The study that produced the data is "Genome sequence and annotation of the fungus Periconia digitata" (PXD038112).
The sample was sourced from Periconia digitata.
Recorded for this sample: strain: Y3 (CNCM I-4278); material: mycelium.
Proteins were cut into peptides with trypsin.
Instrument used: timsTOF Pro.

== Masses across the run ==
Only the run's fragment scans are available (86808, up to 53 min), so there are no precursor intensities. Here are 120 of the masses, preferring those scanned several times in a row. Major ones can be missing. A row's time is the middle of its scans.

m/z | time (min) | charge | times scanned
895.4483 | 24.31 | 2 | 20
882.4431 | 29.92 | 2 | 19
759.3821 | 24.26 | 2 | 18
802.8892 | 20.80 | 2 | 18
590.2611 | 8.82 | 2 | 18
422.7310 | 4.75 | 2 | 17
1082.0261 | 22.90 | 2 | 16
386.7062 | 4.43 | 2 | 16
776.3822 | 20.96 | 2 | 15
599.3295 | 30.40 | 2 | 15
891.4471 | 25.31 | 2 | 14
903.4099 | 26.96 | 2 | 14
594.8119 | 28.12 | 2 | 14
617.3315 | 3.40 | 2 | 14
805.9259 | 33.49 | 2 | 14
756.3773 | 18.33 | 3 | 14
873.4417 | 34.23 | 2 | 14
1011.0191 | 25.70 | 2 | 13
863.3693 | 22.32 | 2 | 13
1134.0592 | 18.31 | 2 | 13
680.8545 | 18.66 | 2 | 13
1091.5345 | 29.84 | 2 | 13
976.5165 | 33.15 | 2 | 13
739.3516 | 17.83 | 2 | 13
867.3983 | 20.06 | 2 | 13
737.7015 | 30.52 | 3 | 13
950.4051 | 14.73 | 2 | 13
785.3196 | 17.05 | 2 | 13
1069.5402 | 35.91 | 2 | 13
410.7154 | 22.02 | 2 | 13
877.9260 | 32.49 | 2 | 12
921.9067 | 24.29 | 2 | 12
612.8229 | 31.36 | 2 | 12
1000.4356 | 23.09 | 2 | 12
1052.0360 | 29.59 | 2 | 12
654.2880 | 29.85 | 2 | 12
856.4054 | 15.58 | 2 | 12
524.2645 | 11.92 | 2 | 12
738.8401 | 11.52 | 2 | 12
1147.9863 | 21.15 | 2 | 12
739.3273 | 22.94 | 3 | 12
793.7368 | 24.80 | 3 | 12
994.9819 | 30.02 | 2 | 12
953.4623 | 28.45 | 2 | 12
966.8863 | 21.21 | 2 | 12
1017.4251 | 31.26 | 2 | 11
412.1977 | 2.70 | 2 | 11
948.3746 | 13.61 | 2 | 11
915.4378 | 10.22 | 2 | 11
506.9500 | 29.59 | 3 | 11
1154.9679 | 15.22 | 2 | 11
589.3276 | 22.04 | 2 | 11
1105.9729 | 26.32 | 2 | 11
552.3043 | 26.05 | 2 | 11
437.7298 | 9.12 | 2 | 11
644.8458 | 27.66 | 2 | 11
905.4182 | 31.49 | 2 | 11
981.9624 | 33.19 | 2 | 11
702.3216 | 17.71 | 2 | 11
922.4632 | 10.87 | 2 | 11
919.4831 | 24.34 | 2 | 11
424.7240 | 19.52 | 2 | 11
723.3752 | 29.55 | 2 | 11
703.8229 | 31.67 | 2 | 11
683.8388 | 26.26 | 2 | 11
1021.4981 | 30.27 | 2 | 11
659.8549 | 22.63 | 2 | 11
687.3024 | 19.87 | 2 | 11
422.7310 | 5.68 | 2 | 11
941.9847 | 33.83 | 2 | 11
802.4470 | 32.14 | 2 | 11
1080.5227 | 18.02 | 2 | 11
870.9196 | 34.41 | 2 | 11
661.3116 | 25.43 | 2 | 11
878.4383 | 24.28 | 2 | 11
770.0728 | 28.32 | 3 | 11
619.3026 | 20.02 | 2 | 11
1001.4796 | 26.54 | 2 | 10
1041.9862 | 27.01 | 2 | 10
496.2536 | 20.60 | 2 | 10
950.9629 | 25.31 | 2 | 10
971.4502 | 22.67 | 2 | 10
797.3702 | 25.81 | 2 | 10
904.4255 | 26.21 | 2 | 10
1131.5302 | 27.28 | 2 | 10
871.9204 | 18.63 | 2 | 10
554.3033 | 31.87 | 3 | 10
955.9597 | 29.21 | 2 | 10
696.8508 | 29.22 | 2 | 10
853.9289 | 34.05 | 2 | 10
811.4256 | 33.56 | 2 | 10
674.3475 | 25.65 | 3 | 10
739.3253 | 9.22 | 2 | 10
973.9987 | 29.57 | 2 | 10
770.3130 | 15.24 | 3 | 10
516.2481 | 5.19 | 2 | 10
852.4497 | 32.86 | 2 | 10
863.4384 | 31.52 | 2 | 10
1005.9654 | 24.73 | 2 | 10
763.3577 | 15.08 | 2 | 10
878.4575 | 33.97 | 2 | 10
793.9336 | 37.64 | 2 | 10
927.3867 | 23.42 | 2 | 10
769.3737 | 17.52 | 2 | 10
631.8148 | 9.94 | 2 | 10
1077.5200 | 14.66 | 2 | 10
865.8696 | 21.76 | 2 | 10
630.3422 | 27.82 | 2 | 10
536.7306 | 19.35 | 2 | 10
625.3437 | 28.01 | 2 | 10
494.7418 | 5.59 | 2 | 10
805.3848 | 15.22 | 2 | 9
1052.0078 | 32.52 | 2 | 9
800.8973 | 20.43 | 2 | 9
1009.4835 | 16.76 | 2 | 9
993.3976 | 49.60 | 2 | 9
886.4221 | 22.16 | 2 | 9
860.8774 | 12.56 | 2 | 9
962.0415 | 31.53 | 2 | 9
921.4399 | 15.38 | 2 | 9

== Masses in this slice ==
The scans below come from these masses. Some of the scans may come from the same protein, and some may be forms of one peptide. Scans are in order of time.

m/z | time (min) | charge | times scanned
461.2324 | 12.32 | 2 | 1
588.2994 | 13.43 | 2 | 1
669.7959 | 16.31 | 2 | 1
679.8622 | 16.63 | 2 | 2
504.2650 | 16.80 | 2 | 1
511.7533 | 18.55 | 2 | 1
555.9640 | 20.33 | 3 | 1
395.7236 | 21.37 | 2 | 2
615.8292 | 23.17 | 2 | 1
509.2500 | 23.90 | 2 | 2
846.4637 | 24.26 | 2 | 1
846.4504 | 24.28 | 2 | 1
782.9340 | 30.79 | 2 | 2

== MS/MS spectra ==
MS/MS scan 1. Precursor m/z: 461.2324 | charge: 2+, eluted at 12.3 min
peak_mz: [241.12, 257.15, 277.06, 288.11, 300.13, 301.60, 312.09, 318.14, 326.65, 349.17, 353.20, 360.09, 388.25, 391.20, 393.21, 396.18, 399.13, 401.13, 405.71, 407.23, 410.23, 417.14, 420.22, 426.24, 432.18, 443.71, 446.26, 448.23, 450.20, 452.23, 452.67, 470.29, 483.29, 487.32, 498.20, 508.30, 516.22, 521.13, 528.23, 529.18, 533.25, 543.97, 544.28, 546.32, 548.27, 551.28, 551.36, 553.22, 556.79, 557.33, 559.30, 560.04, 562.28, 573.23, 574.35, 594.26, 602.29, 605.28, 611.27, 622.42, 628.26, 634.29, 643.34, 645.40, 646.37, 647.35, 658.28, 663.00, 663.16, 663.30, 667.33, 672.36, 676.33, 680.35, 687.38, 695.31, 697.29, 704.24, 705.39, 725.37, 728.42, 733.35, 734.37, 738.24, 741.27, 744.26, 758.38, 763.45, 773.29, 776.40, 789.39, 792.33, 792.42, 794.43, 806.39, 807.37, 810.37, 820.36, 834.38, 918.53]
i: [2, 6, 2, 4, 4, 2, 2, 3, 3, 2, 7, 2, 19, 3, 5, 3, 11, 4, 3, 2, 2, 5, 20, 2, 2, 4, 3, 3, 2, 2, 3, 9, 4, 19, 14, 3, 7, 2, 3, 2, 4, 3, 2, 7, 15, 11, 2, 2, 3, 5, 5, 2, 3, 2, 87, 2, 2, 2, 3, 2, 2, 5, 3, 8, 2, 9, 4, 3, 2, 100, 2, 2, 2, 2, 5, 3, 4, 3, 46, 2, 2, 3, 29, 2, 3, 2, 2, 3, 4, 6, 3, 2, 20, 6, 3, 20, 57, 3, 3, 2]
Annotated peaks:
388.25 y3 +IQK
487.32 y4 +V
574.35 y5 +S
705.39 y6 +M
353.20 y6^2
792.42 y7 +S
470.29 y4-NH3
557.33 y5-NH3
687.38 y6-H2O
417.14 b4-H2O
516.22 b5-H2O
452.23 prec-H2O^2
Possible identities:
1) ESMSVIQK (favoured)
Source protein: Pyrroline-5-carboxylate reductase (PDIGIT_LOCUS10743, A0A9W4UKG8), if the peptide is right

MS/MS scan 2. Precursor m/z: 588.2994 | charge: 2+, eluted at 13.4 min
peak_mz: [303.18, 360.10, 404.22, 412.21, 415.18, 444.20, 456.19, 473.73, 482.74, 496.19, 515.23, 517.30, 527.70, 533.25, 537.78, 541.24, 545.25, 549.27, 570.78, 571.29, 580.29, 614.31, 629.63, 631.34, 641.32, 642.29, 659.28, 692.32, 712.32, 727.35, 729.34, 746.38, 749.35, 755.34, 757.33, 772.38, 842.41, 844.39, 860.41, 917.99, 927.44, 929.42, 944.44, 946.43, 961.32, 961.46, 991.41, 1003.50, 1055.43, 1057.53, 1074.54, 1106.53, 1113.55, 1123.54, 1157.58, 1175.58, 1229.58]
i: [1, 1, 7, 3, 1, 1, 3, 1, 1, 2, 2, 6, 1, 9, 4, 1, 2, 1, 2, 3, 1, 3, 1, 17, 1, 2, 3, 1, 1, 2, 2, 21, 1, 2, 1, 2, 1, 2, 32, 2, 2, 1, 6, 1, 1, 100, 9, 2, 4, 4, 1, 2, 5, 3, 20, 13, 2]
Annotated peaks:
303.18 y3 +GAR
404.22 y4 +T
517.30 y5 +L
631.34 y6 +N
746.38 y7 +D
860.41 y8 +N
961.46 y9 +T
1074.54 y10 +L
537.78 y10^2
545.25 b5
659.28 b6 +N
772.38 b7 +L
614.31 y6-NH3
729.34 y7-NH3
842.41 y8-H2O
944.44 y9-NH3
1057.53 y10-NH3
412.21 b4-H2O
755.34 b7-NH3
444.20 internal LTND
Possible identities:
1) TLTNDNLTGAR (secure)
Source protein: Pyrroline-5-carboxylate reductase (PDIGIT_LOCUS10743, A0A9W4UKG8)

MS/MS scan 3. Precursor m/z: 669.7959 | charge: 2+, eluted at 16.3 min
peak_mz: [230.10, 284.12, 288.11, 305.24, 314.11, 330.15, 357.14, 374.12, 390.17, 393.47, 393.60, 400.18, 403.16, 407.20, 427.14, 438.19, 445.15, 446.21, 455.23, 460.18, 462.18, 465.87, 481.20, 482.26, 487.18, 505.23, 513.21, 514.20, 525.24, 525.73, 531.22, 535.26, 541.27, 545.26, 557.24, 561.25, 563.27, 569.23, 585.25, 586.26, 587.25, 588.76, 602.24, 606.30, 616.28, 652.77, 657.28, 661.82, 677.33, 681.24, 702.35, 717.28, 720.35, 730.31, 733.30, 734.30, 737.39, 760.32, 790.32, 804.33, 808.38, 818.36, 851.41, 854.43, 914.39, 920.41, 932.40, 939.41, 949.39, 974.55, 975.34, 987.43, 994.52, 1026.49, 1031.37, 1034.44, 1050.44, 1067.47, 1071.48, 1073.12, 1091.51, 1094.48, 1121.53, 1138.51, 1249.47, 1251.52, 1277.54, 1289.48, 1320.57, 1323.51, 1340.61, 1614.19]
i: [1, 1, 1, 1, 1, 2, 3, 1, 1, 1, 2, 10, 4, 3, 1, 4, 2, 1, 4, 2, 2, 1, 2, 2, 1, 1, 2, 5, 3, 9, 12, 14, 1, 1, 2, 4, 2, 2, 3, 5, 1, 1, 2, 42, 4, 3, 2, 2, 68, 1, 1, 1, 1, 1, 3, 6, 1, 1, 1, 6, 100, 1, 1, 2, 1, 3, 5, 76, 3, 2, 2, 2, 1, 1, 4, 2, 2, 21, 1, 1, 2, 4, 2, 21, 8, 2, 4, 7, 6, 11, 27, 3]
Annotated peaks:
407.20 y3 +TMR
535.26 y4 +Q
606.30 y5 +A
677.33 y6 +A
808.38 y7 +M
939.41 y8 +M
1067.47 y9 +Q
1138.51 y10 +A
400.18 b4
531.22 b5 +M
733.30 b7 +MA
804.33 b8 +A
932.40 b9 +Q
390.17 y3-NH3
1050.44 y9-NH3
525.24 y9-H2O^2
525.73 y9-NH3^2
561.25 y10-NH3^2
513.21 b5-H2O
514.20 b5-NH3
914.39 b9-H2O
460.18 internal EAQM
462.18 internal AQMM
Possible identities:
1) AEAQMMAAQTMR (secure)
Source protein: Pyrroline-5-carboxylate reductase (PDIGIT_LOCUS10743, A0A9W4UKG8)

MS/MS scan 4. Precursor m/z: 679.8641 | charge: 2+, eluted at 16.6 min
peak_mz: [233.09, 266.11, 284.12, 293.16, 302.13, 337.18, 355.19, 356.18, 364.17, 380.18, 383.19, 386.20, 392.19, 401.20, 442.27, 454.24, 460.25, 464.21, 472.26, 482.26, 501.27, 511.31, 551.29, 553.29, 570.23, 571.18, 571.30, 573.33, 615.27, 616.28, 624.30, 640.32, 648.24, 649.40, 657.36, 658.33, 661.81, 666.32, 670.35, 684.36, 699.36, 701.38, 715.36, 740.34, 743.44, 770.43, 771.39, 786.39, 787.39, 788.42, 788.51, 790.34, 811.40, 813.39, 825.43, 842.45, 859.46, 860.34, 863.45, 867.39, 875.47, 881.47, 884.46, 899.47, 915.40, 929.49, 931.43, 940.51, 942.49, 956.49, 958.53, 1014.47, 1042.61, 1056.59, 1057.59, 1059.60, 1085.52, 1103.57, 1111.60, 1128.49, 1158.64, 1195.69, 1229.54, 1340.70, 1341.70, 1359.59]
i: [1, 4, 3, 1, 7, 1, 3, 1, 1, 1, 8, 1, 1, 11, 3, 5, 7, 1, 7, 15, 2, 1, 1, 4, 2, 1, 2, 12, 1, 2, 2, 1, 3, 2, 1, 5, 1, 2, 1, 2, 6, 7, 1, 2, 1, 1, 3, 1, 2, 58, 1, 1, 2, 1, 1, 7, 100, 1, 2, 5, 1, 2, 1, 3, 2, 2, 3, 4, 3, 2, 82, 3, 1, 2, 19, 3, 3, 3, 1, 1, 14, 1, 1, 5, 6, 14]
Annotated peaks:
460.25 y5
573.33 y6 +L
701.38 y7 +Q
788.42 y8 +S
859.46 y9 +A
958.53 y10 +V
1057.59 y11 +V
1158.64 y12 +T
302.13 b3 +EAT
401.20 b4 +V
571.30 b6 +VA
658.33 b7 +S
786.39 b8 +Q
899.47 b9 +L
956.49 b10 +G
386.20 y4-NH3
684.36 y7-NH3
771.39 y8-NH3
842.45 y9-NH3
940.51 y10-H2O
284.12 b3-H2O
383.19 b4-H2O
482.26 b5-H2O
553.29 b6-H2O
640.32 b7-H2O
881.47 b9-H2O
Possible identities:
1) EATVVASQLGQGAK (secure)
Source protein: Pyrroline-5-carboxylate reductase (PDIGIT_LOCUS10743, A0A9W4UKG8)

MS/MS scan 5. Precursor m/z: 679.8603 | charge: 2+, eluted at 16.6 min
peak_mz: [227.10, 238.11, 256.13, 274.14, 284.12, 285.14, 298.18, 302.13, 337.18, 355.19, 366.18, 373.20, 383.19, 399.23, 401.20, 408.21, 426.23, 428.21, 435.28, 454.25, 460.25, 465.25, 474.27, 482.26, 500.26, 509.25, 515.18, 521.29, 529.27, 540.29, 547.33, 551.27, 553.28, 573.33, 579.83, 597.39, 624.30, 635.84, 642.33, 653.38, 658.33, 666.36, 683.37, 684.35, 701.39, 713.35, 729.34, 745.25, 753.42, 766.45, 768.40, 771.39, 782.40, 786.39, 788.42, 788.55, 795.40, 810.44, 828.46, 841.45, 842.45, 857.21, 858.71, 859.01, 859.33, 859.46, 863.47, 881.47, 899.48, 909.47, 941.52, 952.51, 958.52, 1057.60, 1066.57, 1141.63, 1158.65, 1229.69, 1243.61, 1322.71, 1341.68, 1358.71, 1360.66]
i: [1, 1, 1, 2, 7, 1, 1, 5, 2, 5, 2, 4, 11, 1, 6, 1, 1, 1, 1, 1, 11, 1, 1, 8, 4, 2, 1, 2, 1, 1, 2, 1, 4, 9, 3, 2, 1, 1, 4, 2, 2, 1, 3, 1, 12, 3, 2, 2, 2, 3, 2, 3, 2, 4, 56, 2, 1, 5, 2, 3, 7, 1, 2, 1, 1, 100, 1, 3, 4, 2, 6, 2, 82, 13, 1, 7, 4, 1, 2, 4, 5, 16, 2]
Same precursor as scan 4 and at about the same time. Shared peaks include scan 4's y5, y6, y7, y8, y9, y10, y11 and y12.
Annotated peaks:
460.25 y5
573.33 y6 +L
701.39 y7 +Q
788.42 y8 +S
859.46 y9 +A
958.52 y10 +V
1057.60 y11 +V
1158.65 y12 +T
579.83 y12^2
1229.69 y13 +A
302.13 b3 +EAT
401.20 b4 +V
500.26 b5 +V
658.33 b7 +AS
786.39 b8 +Q
899.48 b9 +L
684.35 y7-NH3
771.39 y8-NH3
841.45 y9-H2O
842.45 y9-NH3
941.52 y10-NH3
1141.63 y12-NH3
284.12 b3-H2O
383.19 b4-H2O
482.26 b5-H2O
768.40 b8-H2O
881.47 b9-H2O
1066.57 b11-H2O
274.14 a3
373.20 a4
Possible identities:
1) EATVVASQLGQGAK (secure)
Source protein: Pyrroline-5-carboxylate reductase (PDIGIT_LOCUS10743, A0A9W4UKG8)

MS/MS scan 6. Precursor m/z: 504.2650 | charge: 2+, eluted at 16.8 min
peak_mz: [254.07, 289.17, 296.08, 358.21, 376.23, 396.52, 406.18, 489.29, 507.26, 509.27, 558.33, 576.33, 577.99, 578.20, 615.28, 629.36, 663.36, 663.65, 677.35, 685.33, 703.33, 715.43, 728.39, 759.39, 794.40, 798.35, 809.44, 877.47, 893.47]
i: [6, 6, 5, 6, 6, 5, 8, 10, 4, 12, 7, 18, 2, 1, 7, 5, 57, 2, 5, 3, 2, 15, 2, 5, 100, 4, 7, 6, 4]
Annotated peaks:
376.23 y4
576.33 y6 +SL
663.36 y7 +S
794.40 y8 +M
893.47 y9 +V
358.21 y4-H2O
558.33 y6-H2O
685.33 b8-H2O
Possible identities:
1) GGVMSSLASAK (secure)
Source protein: Pyrroline-5-carboxylate reductase (PDIGIT_LOCUS10743, A0A9W4UKG8)

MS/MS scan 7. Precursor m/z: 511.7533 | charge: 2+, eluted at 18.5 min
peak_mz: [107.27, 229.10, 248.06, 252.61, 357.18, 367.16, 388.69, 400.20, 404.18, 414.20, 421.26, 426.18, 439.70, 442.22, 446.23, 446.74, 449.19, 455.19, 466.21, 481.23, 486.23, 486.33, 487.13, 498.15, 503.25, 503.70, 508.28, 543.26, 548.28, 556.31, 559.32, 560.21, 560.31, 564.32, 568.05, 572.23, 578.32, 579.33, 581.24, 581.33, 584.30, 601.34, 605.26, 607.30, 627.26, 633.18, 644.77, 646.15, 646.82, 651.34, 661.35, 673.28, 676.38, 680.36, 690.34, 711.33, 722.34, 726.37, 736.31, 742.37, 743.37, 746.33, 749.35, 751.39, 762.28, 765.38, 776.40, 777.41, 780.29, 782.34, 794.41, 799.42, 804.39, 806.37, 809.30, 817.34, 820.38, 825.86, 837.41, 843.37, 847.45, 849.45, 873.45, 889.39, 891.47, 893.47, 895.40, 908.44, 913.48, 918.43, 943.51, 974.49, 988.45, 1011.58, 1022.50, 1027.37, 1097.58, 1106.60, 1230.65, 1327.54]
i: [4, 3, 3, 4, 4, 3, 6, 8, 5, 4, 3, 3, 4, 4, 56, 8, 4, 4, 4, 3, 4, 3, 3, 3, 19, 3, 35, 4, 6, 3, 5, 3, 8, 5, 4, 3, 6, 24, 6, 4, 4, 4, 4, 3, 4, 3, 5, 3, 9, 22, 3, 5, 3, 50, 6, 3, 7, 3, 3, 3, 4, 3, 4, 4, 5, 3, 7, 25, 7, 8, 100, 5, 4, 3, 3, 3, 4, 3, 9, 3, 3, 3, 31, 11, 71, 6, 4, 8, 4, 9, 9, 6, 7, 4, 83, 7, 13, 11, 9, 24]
Annotated peaks:
421.26 y3 +FVR
508.28 y4 +S
579.33 y5 +A
680.36 y6 +T
794.41 y7 +N
891.47 y8 +P
446.23 y8^2
229.10 b2 +MP
776.40 y7-H2O
873.45 y8-H2O
426.18 b4-H2O
503.25 prec-NH3^2
1022.50 prec
Possible identities:
1) MPNTASFVR (secure)
Source protein: Pyrroline-5-carboxylate reductase (PDIGIT_LOCUS10743, A0A9W4UKG8)

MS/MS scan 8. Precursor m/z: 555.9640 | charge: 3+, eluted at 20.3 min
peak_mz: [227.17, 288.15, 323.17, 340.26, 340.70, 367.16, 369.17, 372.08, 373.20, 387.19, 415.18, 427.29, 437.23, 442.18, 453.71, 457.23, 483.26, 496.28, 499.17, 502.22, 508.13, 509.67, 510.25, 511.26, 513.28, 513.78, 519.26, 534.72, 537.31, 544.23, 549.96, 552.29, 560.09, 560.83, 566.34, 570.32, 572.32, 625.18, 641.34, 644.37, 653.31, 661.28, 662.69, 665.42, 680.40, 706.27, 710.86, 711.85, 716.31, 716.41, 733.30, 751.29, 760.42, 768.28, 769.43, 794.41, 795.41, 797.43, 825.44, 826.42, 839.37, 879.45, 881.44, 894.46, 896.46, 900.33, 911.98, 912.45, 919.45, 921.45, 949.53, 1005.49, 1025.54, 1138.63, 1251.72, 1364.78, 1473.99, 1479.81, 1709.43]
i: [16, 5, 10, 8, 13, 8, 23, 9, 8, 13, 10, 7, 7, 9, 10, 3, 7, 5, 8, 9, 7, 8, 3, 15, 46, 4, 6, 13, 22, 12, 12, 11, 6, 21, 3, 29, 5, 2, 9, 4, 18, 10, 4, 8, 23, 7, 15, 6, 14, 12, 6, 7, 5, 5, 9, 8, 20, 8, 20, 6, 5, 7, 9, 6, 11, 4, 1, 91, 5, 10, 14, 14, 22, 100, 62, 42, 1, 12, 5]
Annotated peaks:
537.31 y5
665.42 y6 +K
825.44 y7 +C[Carbamidomethyl]
912.45 y8 +S
1025.54 y9 +L
513.28 y9^2
1138.63 y10 +L
1251.72 y11 +I
1364.78 y12 +I
1479.81 y13 +D
415.18 b4
641.34 b6 +IL
710.86 b13^2
894.46 y8-H2O
760.42 y14-NH3^2
510.25 b5-H2O
387.19 a4
549.96 prec-H2O^3
340.26 internal IIL
427.29 internal ILLS
Possible identities:
1) EGDIILLSC[Carbamidomethyl]KPHGVK (secure)
Source protein: Pyrroline-5-carboxylate reductase (PDIGIT_LOCUS10743, A0A9W4UKG8)

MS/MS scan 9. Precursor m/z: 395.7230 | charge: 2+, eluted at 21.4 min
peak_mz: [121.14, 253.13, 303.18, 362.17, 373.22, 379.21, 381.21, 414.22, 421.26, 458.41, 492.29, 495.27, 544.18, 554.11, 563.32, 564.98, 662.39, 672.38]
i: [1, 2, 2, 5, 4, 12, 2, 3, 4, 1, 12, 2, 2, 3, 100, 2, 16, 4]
Annotated peaks: no assignments
Possible identities: unknown

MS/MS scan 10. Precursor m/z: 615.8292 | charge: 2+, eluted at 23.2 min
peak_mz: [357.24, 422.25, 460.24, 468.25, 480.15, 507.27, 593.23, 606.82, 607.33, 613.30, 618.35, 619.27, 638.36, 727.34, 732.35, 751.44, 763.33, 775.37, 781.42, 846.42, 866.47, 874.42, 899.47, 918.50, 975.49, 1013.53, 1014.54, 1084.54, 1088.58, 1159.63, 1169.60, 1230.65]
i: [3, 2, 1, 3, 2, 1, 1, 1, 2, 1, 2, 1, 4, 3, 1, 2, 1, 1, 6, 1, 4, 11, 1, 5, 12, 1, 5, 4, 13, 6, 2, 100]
Annotated peaks:
357.24 y3 +PLK
618.35 y5 +NF
781.42 y6 +Y
975.49 y8 +GH
1088.58 y9 +L
1159.63 y10 +A
613.30 b6
727.34 b7 +N
874.42 b8 +F
1084.54 b10 +PL
846.42 a8
606.82 prec-H2O^2
1230.65 prec
Possible identities:
1) AALGHYNFPLK (secure)
Source protein: Pyrroline-5-carboxylate reductase (PDIGIT_LOCUS10743, A0A9W4UKG8)

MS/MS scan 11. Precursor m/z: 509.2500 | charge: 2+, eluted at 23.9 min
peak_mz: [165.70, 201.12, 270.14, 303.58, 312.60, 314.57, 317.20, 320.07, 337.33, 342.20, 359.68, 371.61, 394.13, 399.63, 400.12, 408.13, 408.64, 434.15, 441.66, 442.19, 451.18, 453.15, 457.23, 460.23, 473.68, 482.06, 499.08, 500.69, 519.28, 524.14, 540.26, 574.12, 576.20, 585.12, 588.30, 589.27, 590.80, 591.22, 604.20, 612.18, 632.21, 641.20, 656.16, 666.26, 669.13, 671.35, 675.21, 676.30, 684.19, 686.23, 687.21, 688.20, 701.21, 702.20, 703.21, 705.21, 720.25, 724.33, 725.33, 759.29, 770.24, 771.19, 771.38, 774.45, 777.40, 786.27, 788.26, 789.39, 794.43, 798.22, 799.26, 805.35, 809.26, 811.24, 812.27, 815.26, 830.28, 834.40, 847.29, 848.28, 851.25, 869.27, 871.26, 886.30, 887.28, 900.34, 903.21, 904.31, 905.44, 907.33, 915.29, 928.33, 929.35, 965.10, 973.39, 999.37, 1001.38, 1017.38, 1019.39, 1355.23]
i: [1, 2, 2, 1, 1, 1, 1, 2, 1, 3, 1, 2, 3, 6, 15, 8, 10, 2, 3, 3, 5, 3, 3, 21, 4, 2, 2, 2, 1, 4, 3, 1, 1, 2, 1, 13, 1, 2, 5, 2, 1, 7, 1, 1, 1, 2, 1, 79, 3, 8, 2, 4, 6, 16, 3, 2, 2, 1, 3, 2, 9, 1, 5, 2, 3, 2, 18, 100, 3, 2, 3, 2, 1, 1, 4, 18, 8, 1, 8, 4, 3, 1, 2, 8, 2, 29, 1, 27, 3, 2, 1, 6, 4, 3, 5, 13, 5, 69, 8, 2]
Annotated peaks:
460.23 y4
589.27 y5 +E
676.30 y6 +S
789.39 y7 +L
342.20 b3 +DIL
771.38 y7-H2O
540.26 b5-H2O
201.12 a2
Possible identities:
1) DILSEPGMR (secure)
Source protein: Pyrroline-5-carboxylate reductase (PDIGIT_LOCUS10743, A0A9W4UKG8)

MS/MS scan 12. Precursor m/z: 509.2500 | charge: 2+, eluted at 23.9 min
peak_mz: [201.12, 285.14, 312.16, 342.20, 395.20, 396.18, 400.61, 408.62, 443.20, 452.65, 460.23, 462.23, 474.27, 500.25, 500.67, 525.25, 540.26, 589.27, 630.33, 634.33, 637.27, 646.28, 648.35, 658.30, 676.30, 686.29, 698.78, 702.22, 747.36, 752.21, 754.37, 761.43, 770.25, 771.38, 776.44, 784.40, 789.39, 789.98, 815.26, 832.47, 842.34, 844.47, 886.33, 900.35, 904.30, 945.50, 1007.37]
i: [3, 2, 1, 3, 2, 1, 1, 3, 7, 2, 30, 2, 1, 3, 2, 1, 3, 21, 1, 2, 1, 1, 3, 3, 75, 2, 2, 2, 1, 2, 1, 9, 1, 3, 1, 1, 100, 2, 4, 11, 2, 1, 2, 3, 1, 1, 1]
The same precursor as scan 11 and at about the same time. Recurring here: that scan's b3, y4, y5, y6 and y7.
Annotated peaks:
460.23 y4
589.27 y5 +E
676.30 y6 +S
789.39 y7 +L
395.20 y7^2
342.20 b3 +DIL
443.20 y4-NH3
658.30 y6-H2O
771.38 y7-H2O
540.26 b5-H2O
201.12 a2
500.25 prec-H2O^2
Possible identities:
1) DILSEPGMR (secure)
Source protein: Pyrroline-5-carboxylate reductase (PDIGIT_LOCUS10743, A0A9W4UKG8)

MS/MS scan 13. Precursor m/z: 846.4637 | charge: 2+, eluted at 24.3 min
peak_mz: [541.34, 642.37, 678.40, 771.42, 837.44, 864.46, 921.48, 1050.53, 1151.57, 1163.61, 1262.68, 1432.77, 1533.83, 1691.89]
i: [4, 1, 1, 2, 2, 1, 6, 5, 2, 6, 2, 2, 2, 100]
Annotated peaks:
541.34 y5
678.40 y6 +H
864.46 y8 +GE
921.48 y9 +G
1050.53 y10 +E
1163.61 y11 +L
1262.68 y12 +V
1432.77 y14 +GL
1533.83 y15 +T
642.37 b7
771.42 b8 +E
1151.57 b12
837.44 prec-H2O^2
1691.89 prec
Possible identities:
1) GTTGLVLEGGEHPGVLR (probable)
Source protein: Pyrroline-5-carboxylate reductase (PDIGIT_LOCUS10743, A0A9W4UKG8)

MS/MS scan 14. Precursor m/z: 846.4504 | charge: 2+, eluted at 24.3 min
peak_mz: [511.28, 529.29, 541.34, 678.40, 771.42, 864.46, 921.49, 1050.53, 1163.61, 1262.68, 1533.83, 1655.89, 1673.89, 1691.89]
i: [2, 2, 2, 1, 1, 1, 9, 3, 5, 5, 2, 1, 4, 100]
The same precursor as scan 13 and at about the same time. Shared peaks include that scan's y5, y6, y8, y9, y10, y11, y12 and y15.
Annotated peaks:
541.34 y5
678.40 y6 +H
864.46 y8 +GE
921.49 y9 +G
1050.53 y10 +E
1163.61 y11 +L
1262.68 y12 +V
1533.83 y15 +TGL
529.29 b6
771.42 b8 +LE
511.28 b6-H2O
1691.89 prec
Possible identities:
1) GTTGLVLEGGEHPGVLR (secure)
Source protein: Pyrroline-5-carboxylate reductase (PDIGIT_LOCUS10743, A0A9W4UKG8)

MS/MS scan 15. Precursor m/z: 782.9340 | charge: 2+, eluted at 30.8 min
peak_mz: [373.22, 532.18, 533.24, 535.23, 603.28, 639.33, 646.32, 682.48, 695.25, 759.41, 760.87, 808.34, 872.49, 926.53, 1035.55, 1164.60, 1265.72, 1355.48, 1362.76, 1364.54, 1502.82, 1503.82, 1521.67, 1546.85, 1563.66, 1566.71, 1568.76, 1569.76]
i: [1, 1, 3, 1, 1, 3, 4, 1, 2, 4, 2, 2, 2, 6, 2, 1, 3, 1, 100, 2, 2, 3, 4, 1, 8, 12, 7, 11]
Annotated peaks:
926.53 y8
1265.72 y11 +PLE
1362.76 y12 +P
639.33 b6
Possible identities:
1) TTPPLEPSQLNLVR (uncertain)
Source protein: Pyrroline-5-carboxylate reductase (PDIGIT_LOCUS10743, A0A9W4UKG8), if the peptide is right

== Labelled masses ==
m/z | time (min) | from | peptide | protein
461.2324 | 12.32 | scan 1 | ESMSVIQK (uncertain) | Pyrroline-5-carboxylate reductase (A0A9W4UKG8), if the peptide is right
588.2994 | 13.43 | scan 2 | TLTNDNLTGAR | Pyrroline-5-carboxylate reductase (A0A9W4UKG8)
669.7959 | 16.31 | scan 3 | AEAQMMAAQTMR | Pyrroline-5-carboxylate reductase (A0A9W4UKG8)
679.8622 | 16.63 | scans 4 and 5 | EATVVASQLGQGAK | Pyrroline-5-carboxylate reductase (A0A9W4UKG8)
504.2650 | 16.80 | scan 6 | GGVMSSLASAK | Pyrroline-5-carboxylate reductase (A0A9W4UKG8)
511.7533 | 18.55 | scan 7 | MPNTASFVR | Pyrroline-5-carboxylate reductase (A0A9W4UKG8)
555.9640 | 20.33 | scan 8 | EGDIILLSC[Carbamidomethyl]KPHGVK | Pyrroline-5-carboxylate reductase (A0A9W4UKG8)
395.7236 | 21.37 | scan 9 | unlabelled | -
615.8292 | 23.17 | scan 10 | AALGHYNFPLK | Pyrroline-5-carboxylate reductase (A0A9W4UKG8)
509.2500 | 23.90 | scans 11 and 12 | DILSEPGMR | Pyrroline-5-carboxylate reductase (A0A9W4UKG8)
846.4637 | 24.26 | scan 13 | GTTGLVLEGGEHPGVLR | Pyrroline-5-carboxylate reductase (A0A9W4UKG8)
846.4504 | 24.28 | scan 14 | GTTGLVLEGGEHPGVLR | Pyrroline-5-carboxylate reductase (A0A9W4UKG8)
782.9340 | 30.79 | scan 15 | TTPPLEPSQLNLVR (uncertain) | Pyrroline-5-carboxylate reductase (A0A9W4UKG8), if the peptide is right

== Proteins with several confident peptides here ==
- Scans 2, 3, 4, 5, 6, 7, 8, 10, 11, 12, 13 and 14: 9 peptides of Pyrroline-5-carboxylate reductase (PDIGIT_LOCUS10743, A0A9W4UKG8). These scans cover residues 7-17, 52-97, 139-147, 219-247 and 279-292 of its 299 residues. Scans 1 and 15 may belong here too.